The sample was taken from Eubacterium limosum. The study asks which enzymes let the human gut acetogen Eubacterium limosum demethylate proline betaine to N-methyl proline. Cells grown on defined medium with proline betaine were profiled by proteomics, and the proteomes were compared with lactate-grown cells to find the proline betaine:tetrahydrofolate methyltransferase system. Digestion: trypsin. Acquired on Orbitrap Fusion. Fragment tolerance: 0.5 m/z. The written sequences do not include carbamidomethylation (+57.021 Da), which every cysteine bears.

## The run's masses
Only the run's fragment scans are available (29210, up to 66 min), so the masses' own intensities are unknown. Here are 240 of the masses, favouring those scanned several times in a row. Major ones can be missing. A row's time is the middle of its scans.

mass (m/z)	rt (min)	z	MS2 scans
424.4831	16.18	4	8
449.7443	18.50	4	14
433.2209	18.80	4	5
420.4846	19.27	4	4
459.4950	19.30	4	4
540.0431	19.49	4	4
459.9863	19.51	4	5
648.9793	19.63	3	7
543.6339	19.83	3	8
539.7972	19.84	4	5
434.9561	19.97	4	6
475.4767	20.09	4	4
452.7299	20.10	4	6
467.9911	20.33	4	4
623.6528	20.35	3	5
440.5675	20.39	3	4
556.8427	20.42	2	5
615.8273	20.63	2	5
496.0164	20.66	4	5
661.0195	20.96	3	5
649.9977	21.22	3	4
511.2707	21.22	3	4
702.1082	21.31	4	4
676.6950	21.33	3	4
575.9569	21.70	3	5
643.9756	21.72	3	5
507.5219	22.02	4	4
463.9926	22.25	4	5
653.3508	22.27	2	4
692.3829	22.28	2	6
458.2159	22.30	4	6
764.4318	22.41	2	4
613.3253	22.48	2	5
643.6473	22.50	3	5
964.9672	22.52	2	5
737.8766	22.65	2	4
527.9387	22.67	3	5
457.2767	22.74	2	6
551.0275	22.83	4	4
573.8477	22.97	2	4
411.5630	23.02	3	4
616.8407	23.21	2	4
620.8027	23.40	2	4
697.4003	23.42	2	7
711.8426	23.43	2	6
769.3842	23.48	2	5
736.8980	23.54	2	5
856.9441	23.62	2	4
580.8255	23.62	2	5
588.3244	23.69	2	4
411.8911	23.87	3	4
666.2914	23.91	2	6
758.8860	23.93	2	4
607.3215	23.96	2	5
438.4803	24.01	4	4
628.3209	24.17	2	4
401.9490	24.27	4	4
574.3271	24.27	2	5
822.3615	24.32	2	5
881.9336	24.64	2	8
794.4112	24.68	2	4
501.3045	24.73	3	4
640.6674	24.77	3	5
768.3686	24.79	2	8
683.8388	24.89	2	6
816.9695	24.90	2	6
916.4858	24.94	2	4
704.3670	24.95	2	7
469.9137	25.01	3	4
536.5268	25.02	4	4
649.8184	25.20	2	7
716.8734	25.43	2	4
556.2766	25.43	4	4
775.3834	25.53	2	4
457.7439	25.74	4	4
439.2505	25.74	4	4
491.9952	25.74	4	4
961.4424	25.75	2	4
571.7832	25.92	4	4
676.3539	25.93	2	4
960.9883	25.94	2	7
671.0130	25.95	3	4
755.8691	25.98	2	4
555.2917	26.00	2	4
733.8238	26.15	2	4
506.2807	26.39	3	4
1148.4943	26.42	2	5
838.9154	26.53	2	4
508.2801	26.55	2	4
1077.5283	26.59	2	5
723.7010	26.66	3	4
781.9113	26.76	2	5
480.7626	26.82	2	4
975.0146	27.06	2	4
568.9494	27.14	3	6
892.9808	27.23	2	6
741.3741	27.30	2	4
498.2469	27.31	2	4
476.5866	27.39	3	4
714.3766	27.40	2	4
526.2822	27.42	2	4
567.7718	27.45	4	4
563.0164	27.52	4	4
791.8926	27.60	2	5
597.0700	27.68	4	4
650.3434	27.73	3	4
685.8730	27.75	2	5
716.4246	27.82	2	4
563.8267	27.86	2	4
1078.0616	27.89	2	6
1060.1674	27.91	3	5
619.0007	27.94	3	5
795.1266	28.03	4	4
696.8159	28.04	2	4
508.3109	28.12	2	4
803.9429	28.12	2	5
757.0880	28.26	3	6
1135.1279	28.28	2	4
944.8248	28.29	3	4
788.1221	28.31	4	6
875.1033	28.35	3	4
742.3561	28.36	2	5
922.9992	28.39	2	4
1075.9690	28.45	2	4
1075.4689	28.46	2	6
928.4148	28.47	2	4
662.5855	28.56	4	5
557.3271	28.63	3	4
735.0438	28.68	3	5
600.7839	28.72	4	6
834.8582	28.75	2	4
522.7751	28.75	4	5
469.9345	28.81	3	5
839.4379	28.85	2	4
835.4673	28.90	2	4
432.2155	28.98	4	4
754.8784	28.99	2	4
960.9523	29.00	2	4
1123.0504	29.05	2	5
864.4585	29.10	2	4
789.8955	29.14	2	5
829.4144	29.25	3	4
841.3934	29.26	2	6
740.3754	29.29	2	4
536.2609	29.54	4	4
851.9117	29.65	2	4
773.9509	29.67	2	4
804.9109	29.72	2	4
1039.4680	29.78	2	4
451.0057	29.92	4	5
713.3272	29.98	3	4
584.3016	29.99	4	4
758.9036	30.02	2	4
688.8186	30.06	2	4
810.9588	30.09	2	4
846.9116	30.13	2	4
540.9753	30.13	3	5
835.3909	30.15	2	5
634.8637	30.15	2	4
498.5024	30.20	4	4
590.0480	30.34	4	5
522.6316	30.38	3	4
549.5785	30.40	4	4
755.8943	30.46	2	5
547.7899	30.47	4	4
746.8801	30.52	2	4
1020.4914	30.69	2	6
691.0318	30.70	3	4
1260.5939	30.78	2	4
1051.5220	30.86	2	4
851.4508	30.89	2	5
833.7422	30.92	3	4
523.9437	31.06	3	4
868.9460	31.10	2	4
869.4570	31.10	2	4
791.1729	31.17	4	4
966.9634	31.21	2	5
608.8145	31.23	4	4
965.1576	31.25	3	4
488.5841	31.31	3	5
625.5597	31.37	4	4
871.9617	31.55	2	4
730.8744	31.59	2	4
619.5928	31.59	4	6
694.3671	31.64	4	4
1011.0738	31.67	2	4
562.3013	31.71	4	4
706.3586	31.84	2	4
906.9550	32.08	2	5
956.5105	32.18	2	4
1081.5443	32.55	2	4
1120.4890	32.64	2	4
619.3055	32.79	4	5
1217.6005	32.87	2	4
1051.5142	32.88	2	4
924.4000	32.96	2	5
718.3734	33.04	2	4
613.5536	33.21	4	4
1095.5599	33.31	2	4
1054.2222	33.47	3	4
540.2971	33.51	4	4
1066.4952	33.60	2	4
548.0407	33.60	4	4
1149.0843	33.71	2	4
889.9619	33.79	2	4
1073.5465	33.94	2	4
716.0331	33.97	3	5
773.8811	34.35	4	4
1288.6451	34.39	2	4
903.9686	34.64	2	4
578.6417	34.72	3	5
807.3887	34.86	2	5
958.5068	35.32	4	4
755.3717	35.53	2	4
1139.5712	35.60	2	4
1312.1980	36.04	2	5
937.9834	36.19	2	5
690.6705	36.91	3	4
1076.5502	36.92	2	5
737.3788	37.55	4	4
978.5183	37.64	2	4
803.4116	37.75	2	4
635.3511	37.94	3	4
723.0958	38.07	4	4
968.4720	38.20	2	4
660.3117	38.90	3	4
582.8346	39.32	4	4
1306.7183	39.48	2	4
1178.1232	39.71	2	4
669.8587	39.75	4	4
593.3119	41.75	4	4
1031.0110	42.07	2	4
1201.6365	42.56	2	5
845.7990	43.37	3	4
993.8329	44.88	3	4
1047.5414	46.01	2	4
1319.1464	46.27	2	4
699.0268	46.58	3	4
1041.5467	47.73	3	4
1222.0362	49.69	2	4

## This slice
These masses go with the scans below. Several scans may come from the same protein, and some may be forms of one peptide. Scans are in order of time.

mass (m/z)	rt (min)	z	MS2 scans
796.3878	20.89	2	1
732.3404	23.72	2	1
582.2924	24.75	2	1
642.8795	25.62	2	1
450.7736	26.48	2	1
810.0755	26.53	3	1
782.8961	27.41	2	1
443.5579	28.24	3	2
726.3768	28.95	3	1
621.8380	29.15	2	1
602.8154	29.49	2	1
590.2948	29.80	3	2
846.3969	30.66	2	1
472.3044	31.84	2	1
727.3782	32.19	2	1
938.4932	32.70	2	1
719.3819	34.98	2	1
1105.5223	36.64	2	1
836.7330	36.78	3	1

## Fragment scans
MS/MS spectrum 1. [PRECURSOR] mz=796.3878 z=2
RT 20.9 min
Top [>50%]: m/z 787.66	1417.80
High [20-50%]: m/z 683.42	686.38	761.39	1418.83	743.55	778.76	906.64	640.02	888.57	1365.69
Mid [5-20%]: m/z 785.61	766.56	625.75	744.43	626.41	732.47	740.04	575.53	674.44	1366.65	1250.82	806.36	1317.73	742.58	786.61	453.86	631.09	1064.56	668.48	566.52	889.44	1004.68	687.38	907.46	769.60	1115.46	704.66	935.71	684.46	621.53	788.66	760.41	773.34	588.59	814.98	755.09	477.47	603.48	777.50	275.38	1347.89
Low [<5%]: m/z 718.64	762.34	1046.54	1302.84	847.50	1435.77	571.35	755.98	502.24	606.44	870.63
Call: LIDGEEESLESDKK
Confidence: 99%
Matched peaks:
ion	m/z
y2	275.38
y4	477.47
y5	606.44
y11++	625.75
y12-H2O++	674.44
y12++	683.42
y13++	740.04
p-H2O++	787.66
y7	806.36
y8	935.71
y9-H2O	1046.54
y9	1064.56
b10	1115.46
y11	1250.82
b12	1317.73
y12-H2O	1347.89
y12	1365.69
y12 13C	1366.65
a13	1417.80

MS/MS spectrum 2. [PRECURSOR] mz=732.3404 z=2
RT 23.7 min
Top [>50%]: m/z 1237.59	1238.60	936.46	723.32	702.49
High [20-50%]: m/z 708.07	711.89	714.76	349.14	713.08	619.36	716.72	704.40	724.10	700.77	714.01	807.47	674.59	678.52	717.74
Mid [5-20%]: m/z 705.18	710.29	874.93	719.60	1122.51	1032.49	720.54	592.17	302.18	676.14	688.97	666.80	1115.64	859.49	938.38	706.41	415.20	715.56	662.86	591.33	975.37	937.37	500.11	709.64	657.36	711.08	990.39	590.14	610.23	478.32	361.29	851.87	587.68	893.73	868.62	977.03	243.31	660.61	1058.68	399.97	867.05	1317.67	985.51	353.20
Against scan 1, the neutral mass is about 128.09 Da lighter. Shared peaks include scan 1's b10 and b12. Moved by the same mass: that scan's y4 to 349.14 (y3 here), y5 to 478.32 (y4 here), y7 to 678.52 (y6 here), y8 to 807.47 (y7 here), y9 to 936.46 (y8 here).
Call: LIDGEEESLESDK
Confidence: 99%
Matched peaks:
ion	m/z
y3	349.14
y4	478.32
y5	591.33
y11++	619.36
b6	657.36
y12++	676.14
y6	678.52
p-H2O++	723.32
y7	807.47
y8	936.46
y8 13C	937.37
b10	1115.64
y10	1122.51
y11	1237.59
y11 13C	1238.60
b12	1317.67

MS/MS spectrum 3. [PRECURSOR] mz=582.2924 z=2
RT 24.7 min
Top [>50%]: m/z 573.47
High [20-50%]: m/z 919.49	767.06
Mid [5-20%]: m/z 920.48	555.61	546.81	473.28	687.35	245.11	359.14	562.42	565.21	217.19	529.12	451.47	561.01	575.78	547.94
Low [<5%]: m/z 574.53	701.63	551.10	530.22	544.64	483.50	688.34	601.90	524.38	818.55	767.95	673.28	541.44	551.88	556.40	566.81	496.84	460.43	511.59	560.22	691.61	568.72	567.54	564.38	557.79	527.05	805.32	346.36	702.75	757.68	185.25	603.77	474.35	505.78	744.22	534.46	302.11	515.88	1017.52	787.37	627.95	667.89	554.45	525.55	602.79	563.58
Call: IMTMTINPDK
Confidence: 99%
Matched peaks:
ion	m/z
a2	217.19
y3	359.14
y4	473.28
y4 13C	474.35
b5-H2O	560.22
p-H2O++	573.47
b6-H2O	673.28
y6	687.35
y6 13C	688.34
b7-H2O	787.37
b7	805.32
y7	818.55
y8	919.49
y8 13C	920.48

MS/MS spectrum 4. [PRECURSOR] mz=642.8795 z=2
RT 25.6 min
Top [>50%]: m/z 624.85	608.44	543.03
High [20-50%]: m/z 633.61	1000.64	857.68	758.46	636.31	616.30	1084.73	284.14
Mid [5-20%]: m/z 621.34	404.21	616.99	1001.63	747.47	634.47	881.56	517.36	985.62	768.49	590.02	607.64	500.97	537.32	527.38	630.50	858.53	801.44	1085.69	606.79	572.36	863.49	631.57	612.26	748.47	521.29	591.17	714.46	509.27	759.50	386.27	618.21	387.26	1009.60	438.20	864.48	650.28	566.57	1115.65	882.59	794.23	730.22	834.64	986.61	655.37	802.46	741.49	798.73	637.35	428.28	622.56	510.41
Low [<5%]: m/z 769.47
Call: TVVQVQIIQEK
Confidence: 99%
Matched peaks:
ion	m/z
y3-H2O	386.27
y3	404.21
b4	428.28
b5-H2O	509.27
y4	517.36
b5	527.38
y9++	543.03
y5	630.50
p-H2O++	633.61
b6	655.37
y6-NH3	741.49
y6	758.46
y6 13C	759.50
b7	768.49
b7 13C	769.47
y7	857.68
y7 13C	858.53
b8-H2O	863.49
b8	881.56
b8 13C	882.59
y8	985.62
y8 13C	986.61
b9	1009.60
y9	1084.73
y9 13C	1085.69

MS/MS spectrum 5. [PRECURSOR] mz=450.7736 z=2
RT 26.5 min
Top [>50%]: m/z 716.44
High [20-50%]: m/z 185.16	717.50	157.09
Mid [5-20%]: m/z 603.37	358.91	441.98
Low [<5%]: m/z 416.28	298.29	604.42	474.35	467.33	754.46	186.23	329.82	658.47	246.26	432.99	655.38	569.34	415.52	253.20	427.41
Call: AIIEDIVK
Confidence: 99%
Matched peaks:
ion	m/z
a2	157.09
b2	185.16
y2	246.26
b3	298.29
y6++	358.91
p-H2O++	441.98
y4	474.35
y5	603.37
y5 13C	604.42
b6	655.38
y6	716.44
y6 13C	717.50
b7	754.46

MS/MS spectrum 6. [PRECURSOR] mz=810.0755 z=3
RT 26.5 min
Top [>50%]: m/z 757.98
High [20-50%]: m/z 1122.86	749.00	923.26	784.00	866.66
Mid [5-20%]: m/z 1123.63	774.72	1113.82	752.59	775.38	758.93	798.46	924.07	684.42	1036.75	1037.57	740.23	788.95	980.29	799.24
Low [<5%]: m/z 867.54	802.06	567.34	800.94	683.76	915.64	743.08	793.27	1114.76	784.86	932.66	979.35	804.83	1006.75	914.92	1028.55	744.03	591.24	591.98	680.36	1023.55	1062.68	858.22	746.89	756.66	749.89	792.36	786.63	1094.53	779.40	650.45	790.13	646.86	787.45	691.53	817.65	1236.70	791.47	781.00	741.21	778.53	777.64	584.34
Call: AIGDNLIDIHGQHEHQSLFQR
Confidence: 99%
Matched peaks:
ion	m/z
b6	584.34
y5	650.45
y12++	752.59
y6	778.53
y14++	866.66
y15++	923.26
b10	1062.68
y19-H2O++	1113.82
y19++	1122.86

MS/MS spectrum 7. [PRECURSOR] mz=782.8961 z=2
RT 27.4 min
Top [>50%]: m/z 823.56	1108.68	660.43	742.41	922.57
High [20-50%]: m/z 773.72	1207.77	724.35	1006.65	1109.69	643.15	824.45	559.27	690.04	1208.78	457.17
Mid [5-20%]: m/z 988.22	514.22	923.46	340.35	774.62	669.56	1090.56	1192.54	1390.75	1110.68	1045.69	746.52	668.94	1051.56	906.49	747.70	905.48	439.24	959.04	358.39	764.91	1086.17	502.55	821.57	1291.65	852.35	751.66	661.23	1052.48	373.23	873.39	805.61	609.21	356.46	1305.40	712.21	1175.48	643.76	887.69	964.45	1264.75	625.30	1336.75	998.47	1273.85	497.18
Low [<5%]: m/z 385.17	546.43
Call: EVEVGEVYTGEVVR
Confidence: 99%
Matched peaks:
ion	m/z
b3-H2O	340.35
y3-NH3	356.46
b3	358.39
y3	373.23
b4-H2O	439.24
b4	457.17
b5-NH3	497.18
y4	502.55
b5	514.22
y5	559.27
b6-H2O	625.30
b6	643.15
y6	660.43
y6 13C	661.23
y12++	668.94
b7-H2O	724.35
b7	742.41
p-H2O++	773.72
y7-H2O	805.61
y7	823.56
y7 13C	824.45
b8	905.48
y8	922.57
y8 13C	923.46
b9	1006.65
b10-H2O	1045.69
y9	1051.56
y9 13C	1052.48
y10-H2O	1090.56
y10	1108.68
y10 13C	1109.69
b11	1192.54
y11	1207.77
y11 13C	1208.78
b12-H2O	1273.85
b12	1291.65
y12	1336.75
b13	1390.75

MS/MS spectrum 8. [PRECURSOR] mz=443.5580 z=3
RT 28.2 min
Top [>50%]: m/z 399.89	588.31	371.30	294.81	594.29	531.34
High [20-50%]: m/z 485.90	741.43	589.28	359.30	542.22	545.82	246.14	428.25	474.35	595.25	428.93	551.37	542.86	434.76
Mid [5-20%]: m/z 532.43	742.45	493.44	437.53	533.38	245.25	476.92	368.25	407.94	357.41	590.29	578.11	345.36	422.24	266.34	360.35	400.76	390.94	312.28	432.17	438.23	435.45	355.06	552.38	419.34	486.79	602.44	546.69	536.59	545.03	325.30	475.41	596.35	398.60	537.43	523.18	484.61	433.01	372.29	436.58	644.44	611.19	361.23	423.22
Call: HLLDDFGGDLAR
Confidence: 99%
Matched peaks:
ion	m/z
y2	246.14
y5++	266.34
y6++	294.81
y3	359.30
y3 13C	360.35
y7++	368.25
b6++	371.30
b7++	399.89
b8-H2O++	419.34
b8++	428.25
y4	474.35
y4 13C	475.41
b9-H2O++	476.92
b9++	485.90
y5	531.34
y5 13C	532.43
b10++	542.22
b11++	578.11
y6	588.31
y6 13C	589.28
b5	594.29
b5 13C	595.25
b6	741.43
b6 13C	742.45

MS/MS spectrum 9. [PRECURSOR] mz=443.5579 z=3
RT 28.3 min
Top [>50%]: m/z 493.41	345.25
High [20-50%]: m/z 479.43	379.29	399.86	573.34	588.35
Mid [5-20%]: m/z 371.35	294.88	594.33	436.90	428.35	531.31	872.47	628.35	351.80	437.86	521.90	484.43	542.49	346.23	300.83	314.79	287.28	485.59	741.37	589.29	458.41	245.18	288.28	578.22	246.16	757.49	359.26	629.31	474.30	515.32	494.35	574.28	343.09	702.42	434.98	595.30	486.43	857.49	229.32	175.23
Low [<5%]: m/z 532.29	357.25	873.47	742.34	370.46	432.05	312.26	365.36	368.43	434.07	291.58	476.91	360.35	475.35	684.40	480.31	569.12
The same precursor as scan 8 and at about the same time. Recurring here: scan 8's b10++, b11++, y3, y4, y5, y6, y6++ and y7++.
Call: HLLDDFGGDLAR
Confidence: 99%
Matched peaks:
ion	m/z
y1	175.23
y6++	294.88
y3	359.26
y7++	368.43
b6++	371.35
b7++	399.86
b8++	428.35
y4	474.30
y4 13C	475.35
b4	479.43
b4 13C	480.31
y5	531.31
y5 13C	532.29
b10++	542.49
b11++	578.22
y6	588.35
y6 13C	589.29
b5	594.33
b5 13C	595.30
b6	741.37
b6 13C	742.34

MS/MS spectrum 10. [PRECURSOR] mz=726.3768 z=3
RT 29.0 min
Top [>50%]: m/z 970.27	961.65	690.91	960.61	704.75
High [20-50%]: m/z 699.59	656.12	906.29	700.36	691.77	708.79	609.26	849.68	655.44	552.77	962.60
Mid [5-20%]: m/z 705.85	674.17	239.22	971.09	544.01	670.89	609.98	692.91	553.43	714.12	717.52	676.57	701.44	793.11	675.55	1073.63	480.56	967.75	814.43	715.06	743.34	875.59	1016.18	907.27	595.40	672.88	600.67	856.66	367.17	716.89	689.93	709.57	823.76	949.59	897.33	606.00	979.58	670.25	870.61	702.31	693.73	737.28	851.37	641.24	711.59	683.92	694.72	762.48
Call: THQIICITHLPQIASMADK
Confidence: 99%
Matched peaks:
ion	m/z
b2	239.22
b3	367.17
b9-H2O++	544.01
b9++	552.77
y11++	606.00
b10++	609.26
y12++	656.12
y14++	793.11
b14++	814.43
y15++	849.68
y16++	906.29
y9	960.61
y17++	970.27
b18++	1016.18
y10	1073.63

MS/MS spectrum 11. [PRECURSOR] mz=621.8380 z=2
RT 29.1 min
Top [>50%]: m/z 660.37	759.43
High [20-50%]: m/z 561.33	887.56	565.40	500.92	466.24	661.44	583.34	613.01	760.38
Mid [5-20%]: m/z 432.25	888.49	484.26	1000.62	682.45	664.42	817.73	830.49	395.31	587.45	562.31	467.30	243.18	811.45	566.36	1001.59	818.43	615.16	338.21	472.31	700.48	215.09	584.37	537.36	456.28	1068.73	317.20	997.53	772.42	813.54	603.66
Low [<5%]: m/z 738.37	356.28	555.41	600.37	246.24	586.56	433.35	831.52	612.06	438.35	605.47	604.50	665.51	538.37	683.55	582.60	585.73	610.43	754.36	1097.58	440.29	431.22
Call: ELLGAVVEDAAR
Confidence: 99%
Matched peaks:
ion	m/z
a2	215.09
b2	243.18
y2	246.24
y3	317.20
b3-H2O	338.21
b3	356.28
b4-H2O	395.31
y4	432.25
y4 13C	433.35
a5	456.28
b5-H2O	466.24
b5-H2O 13C	467.30
b5	484.26
y10++	500.92
a6	555.41
y5	561.33
y5 13C	562.31
b6-H2O	565.40
b6-H2O 13C	566.36
b6	583.34
b6 13C	584.37
p-H2O++	613.01
y6	660.37
y6 13C	661.44
b7-H2O	664.42
b7-H2O 13C	665.51
b7	682.45
b7 13C	683.55
y7	759.43
y7 13C	760.38
b8	811.45
y8-NH3	813.54
y8	830.49
y8 13C	831.52
y9	887.56
y9 13C	888.49
b10	997.53
y10	1000.62
y10 13C	1001.59
b11	1068.73

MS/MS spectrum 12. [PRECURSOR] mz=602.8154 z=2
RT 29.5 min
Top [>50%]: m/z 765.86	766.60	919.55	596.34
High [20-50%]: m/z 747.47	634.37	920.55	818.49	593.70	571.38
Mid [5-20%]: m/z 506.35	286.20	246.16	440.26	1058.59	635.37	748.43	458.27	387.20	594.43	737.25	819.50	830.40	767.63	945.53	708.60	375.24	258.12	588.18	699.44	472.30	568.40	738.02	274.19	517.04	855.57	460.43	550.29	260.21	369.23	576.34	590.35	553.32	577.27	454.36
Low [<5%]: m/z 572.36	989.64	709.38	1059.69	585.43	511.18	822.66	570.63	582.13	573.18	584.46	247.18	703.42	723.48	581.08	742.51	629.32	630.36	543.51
Call: DGITAIQMDIK
Confidence: 99%
Matched peaks:
ion	m/z
a3	258.12
y2	260.21
b3	286.20
b4-H2O	369.23
y3	375.24
b4	387.20
b5-H2O	440.26
b5	458.27
y8++	460.43
y4	506.35
y9++	517.04
b6-H2O	553.32
b6	571.38
b6 13C	572.36
p-H2O++	593.70
y5	634.37
y5 13C	635.37
b7	699.44
y6	747.47
y6 13C	748.43
y7	818.49
y7 13C	819.50
b8	830.40
y8	919.55
y8 13C	920.55
b9	945.53
b10	1058.59
b10 13C	1059.69

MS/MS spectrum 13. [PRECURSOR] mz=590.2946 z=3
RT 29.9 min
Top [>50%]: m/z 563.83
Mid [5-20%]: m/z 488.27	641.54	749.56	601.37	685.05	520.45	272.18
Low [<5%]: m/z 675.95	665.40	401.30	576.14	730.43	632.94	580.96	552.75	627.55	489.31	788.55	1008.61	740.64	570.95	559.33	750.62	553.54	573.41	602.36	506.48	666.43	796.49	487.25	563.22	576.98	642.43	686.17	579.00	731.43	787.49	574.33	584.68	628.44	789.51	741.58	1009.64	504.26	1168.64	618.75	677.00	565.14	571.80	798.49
Call: MHILGIMNEEISEPR
Confidence: 99%
Matched peaks:
ion	m/z
y2	272.18
y3	401.30
y4	488.27
y4 13C	489.31
b9++	520.45
y9++	552.75
y5	601.37
y5 13C	602.36
b11++	641.54
b6	665.40
b6 13C	666.43
b12-H2O++	675.95
b12++	685.05
y6	730.43
y6 13C	731.43
b13++	749.56
b7	796.49

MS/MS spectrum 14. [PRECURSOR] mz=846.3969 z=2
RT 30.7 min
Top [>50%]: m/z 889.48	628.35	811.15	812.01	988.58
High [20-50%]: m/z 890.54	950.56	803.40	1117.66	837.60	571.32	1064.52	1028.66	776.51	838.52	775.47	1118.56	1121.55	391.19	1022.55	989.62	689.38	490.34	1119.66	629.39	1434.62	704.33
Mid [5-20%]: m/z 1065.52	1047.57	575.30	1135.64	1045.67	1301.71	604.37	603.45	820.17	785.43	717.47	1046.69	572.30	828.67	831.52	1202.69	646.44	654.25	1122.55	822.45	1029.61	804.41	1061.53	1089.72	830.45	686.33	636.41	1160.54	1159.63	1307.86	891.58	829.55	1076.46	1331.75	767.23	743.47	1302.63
Call: SADDSVEVNFGPLGER
Confidence: 99%
Matched peaks:
ion	m/z
y5	571.32
y5 13C	572.30
b6	575.30
y6	628.35
y6 13C	629.39
b7-H2O	686.33
b7	704.33
y7	775.47
b8-H2O	785.43
b8	803.40
b8 13C	804.41
p-H2O++	837.60
y8	889.48
y8 13C	890.54
y9	988.58
y9 13C	989.62
b10-NH3	1047.57
b10	1064.52
b10 13C	1065.52
y10	1117.66
y10 13C	1118.56
b11	1121.55
b11 13C	1122.55
b13	1331.75

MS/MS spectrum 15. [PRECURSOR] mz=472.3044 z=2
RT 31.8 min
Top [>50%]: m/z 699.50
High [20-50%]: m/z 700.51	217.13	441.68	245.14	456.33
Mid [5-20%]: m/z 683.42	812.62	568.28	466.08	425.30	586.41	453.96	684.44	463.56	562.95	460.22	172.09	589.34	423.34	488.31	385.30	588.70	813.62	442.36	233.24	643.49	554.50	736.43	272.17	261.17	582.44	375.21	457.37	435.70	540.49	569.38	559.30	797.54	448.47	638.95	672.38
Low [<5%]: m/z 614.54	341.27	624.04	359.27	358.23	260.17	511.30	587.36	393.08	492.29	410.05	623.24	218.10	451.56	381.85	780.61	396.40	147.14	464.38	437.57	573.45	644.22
Call: MLLNIVIK
Confidence: 99%
Matched peaks:
ion	m/z
y1	147.14
a2	217.13
b2	245.14
y2	260.17
b3	358.23
y3	359.27
p-H2O++	463.56
b5-NH3	568.28
y5	586.41
y5 13C	587.36
b6	684.44
y6	699.50
y6 13C	700.51
b7	797.54
y7	812.62
y7 13C	813.62

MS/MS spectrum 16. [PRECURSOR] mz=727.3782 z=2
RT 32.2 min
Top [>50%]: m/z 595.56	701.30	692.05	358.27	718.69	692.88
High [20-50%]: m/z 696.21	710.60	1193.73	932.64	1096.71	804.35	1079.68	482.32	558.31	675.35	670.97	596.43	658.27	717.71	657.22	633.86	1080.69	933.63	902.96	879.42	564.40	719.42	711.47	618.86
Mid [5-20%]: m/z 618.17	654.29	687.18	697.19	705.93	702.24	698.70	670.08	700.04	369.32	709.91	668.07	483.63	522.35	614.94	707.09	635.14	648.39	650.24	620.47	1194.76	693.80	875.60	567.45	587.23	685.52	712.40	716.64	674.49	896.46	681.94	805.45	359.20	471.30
Call: IM[Oxidation]NFGAFVSLPGGK
Confidence: 99%
Matched peaks:
ion	m/z
y4	358.27
y4 13C	359.20
y5	471.30
b4	522.35
y6	558.31
b6	650.24
y13++	670.97
p-H2O++	718.69
y8	804.35
y8 13C	805.45
y9	875.60
b8	896.46
y10	932.64
y10 13C	933.63
y11	1079.68
y11 13C	1080.69
b10	1096.71
y12	1193.73
y12 13C	1194.76

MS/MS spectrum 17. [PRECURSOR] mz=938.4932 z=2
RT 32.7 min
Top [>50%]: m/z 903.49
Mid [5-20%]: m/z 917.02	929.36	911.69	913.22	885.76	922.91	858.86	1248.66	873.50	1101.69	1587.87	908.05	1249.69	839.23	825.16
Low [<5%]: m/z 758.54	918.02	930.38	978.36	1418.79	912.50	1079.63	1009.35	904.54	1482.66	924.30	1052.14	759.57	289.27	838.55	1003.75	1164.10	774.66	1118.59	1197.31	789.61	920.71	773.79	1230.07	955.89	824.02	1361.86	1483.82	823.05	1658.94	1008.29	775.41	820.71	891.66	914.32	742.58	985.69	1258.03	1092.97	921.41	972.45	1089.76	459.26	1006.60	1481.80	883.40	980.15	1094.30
Call: MVVQGLFDIDGNQAVAAK
Confidence: 90%
Matched peaks:
ion	m/z
y3	289.27
y5	459.26
b7	775.41
p-H2O++	929.36
b9-H2O	985.69
b10	1118.59
y12	1248.66
y12 13C	1249.69
y13	1361.86
y14	1418.79
b15	1587.87
b16	1658.94

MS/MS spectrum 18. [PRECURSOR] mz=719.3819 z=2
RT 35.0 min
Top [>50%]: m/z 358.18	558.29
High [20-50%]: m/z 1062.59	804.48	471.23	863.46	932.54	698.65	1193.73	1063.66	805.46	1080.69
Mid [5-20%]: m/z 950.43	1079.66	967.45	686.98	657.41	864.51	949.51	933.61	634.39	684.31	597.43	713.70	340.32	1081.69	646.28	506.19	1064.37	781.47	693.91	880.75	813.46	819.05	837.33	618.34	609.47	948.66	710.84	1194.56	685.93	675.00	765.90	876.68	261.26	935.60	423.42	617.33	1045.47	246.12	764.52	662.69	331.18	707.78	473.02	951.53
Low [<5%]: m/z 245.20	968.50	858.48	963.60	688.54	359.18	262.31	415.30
Compared with scan 16, the neutral mass is about 15.99 Da lighter. Shared peaks include scan 16's y4, y5, y6, y8, y10, y11 and y12. Shifted by that mass: scan 16's b4 to 506.19, b6 to 634.39, b10 to 1080.69.
Call: IMNFGAFVSLPGGK
Confidence: 99%
Matched peaks:
ion	m/z
b2	245.20
y3	261.26
a3	331.18
y4	358.18
b3	359.18
y5	471.23
b4	506.19
y6	558.29
y12++	597.43
b6-NH3	617.33
b6	634.39
y7	657.41
b7	781.47
y8	804.48
y8 13C	805.46
y9-NH3	858.48
b8-NH3	863.46
b8-NH3 13C	864.51
y10	932.54
y10 13C	933.61
b9-H2O	949.51
b9-NH3	950.43
b9-NH3 13C	951.53
b9	967.45
b9 13C	968.50
b10-H2O or y11-NH3	1062.59
y11	1079.66
b10	1080.69
b10 13C	1081.69
y12	1193.73
y12 13C	1194.56

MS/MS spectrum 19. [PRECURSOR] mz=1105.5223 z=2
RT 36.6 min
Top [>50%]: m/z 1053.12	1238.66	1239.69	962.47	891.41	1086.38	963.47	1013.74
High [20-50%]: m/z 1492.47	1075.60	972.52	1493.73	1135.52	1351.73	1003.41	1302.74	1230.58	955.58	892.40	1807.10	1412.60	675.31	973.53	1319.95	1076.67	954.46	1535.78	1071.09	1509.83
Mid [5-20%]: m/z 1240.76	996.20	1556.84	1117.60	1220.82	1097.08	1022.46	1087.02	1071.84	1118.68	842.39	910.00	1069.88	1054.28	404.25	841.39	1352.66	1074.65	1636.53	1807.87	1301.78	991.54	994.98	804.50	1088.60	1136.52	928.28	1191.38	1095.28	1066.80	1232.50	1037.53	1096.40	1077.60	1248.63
Call: IDIEDDGTIYIASEDGVAADK
Confidence: 99%
Matched peaks:
ion	m/z
y4	404.25
y7	675.31
y8	804.50
b8-H2O	841.39
b8-NH3	842.39
y9	891.41
y9 13C	892.40
b9-H2O	954.46
y10	962.47
y10 13C	963.47
b9	972.52
b9 13C	973.53
y19++	991.54
y11	1075.60
y11 13C	1076.67
b10-H2O	1117.60
b10-H2O 13C	1118.68
b10	1135.52
b10 13C	1136.52
b11-H2O	1230.58
y12	1238.66
y12 13C	1239.69
b11	1248.63
b12-H2O	1301.78
y13	1351.73
y13 13C	1352.66
y15	1509.83
b14	1535.78

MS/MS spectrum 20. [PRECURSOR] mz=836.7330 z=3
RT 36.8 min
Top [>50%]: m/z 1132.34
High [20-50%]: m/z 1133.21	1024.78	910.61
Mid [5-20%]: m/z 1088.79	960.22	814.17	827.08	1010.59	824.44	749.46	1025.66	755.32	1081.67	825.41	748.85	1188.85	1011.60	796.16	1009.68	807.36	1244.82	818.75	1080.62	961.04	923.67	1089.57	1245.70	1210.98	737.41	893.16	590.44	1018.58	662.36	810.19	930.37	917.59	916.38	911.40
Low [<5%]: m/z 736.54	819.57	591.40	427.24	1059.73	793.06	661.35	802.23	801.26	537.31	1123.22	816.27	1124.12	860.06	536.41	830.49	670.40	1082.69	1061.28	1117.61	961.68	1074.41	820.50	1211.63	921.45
Call: MLSGAEVTQTTLDHAAEMLEMTK selected as M+1
Confidence: 99%
Matched peaks:
ion	m/z
y21+++	755.32
b16++	814.17
y15++	860.06
y16++	910.61
y17++	960.22
b10	1018.58
y18++	1024.78
y20++	1088.79
y21++	1132.34

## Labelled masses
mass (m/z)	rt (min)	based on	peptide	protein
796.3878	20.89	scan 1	LIDGEEESLESDKK	DNA repair protein RecN (A0AAC9W3C2)
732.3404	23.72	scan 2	LIDGEEESLESDK	DNA repair protein RecN (A0AAC9W3C2)
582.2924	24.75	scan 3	IMTMTINPDK	pnp
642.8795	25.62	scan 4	TVVQVQIIQEK	DNA repair protein RecN (A0AAC9W3C2)
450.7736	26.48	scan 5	AIIEDIVK	pnp
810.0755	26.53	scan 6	AIGDNLIDIHGQHEHQSLFQR	DNA repair protein RecN (A0AAC9W3C2)
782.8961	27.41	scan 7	EVEVGEVYTGEVVR	pnp
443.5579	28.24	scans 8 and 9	HLLDDFGGDLAR	DNA repair protein RecN (A0AAC9W3C2)
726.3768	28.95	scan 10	THQIICITHLPQIASMADK	DNA repair protein RecN (A0AAC9W3C2)
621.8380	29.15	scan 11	ELLGAVVEDAAR	DNA repair protein RecN (A0AAC9W3C2)
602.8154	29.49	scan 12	DGITAIQMDIK	pnp
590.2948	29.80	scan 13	MHILGIMNEEISEPR	pnp
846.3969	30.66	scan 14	SADDSVEVNFGPLGER	DNA repair protein RecN (A0AAC9W3C2)
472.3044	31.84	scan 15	MLLNIVIK	DNA repair protein RecN (A0AAC9W3C2)
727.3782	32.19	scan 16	IM[Oxidation]NFGAFVSLPGGK	pnp
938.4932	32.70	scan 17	MVVQGLFDIDGNQAVAAK	DNA repair protein RecN (A0AAC9W3C2)
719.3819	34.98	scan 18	IMNFGAFVSLPGGK	pnp
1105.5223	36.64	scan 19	IDIEDDGTIYIASEDGVAADK	pnp
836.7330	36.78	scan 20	MLSGAEVTQTTLDHAAEMLEMTK selected as M+1	DNA repair protein RecN (A0AAC9W3C2)

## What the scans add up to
- Scans 1, 2, 4, 6, 8, 9, 10, 11, 14, 15, 17 and 20: 11 peptides of DNA repair protein RecN (B2M23_09565, A0AAC9W3C2). These scans cover residues 1-8, 62-79, 120-140, 145-168, 205-218, 397-407, 489-507, 515-530 and 539-561 of its 567 residues.
- Scans 3, 5, 7, 12, 13, 16, 18 and 19: 7 peptides of Polyribonucleotide nucleotidyltransferase (pnp, A0AAC9QWQ6). These scans cover residues 496-506, 527-541, 551-560, 583-603 and 606-641 of its 692 residues.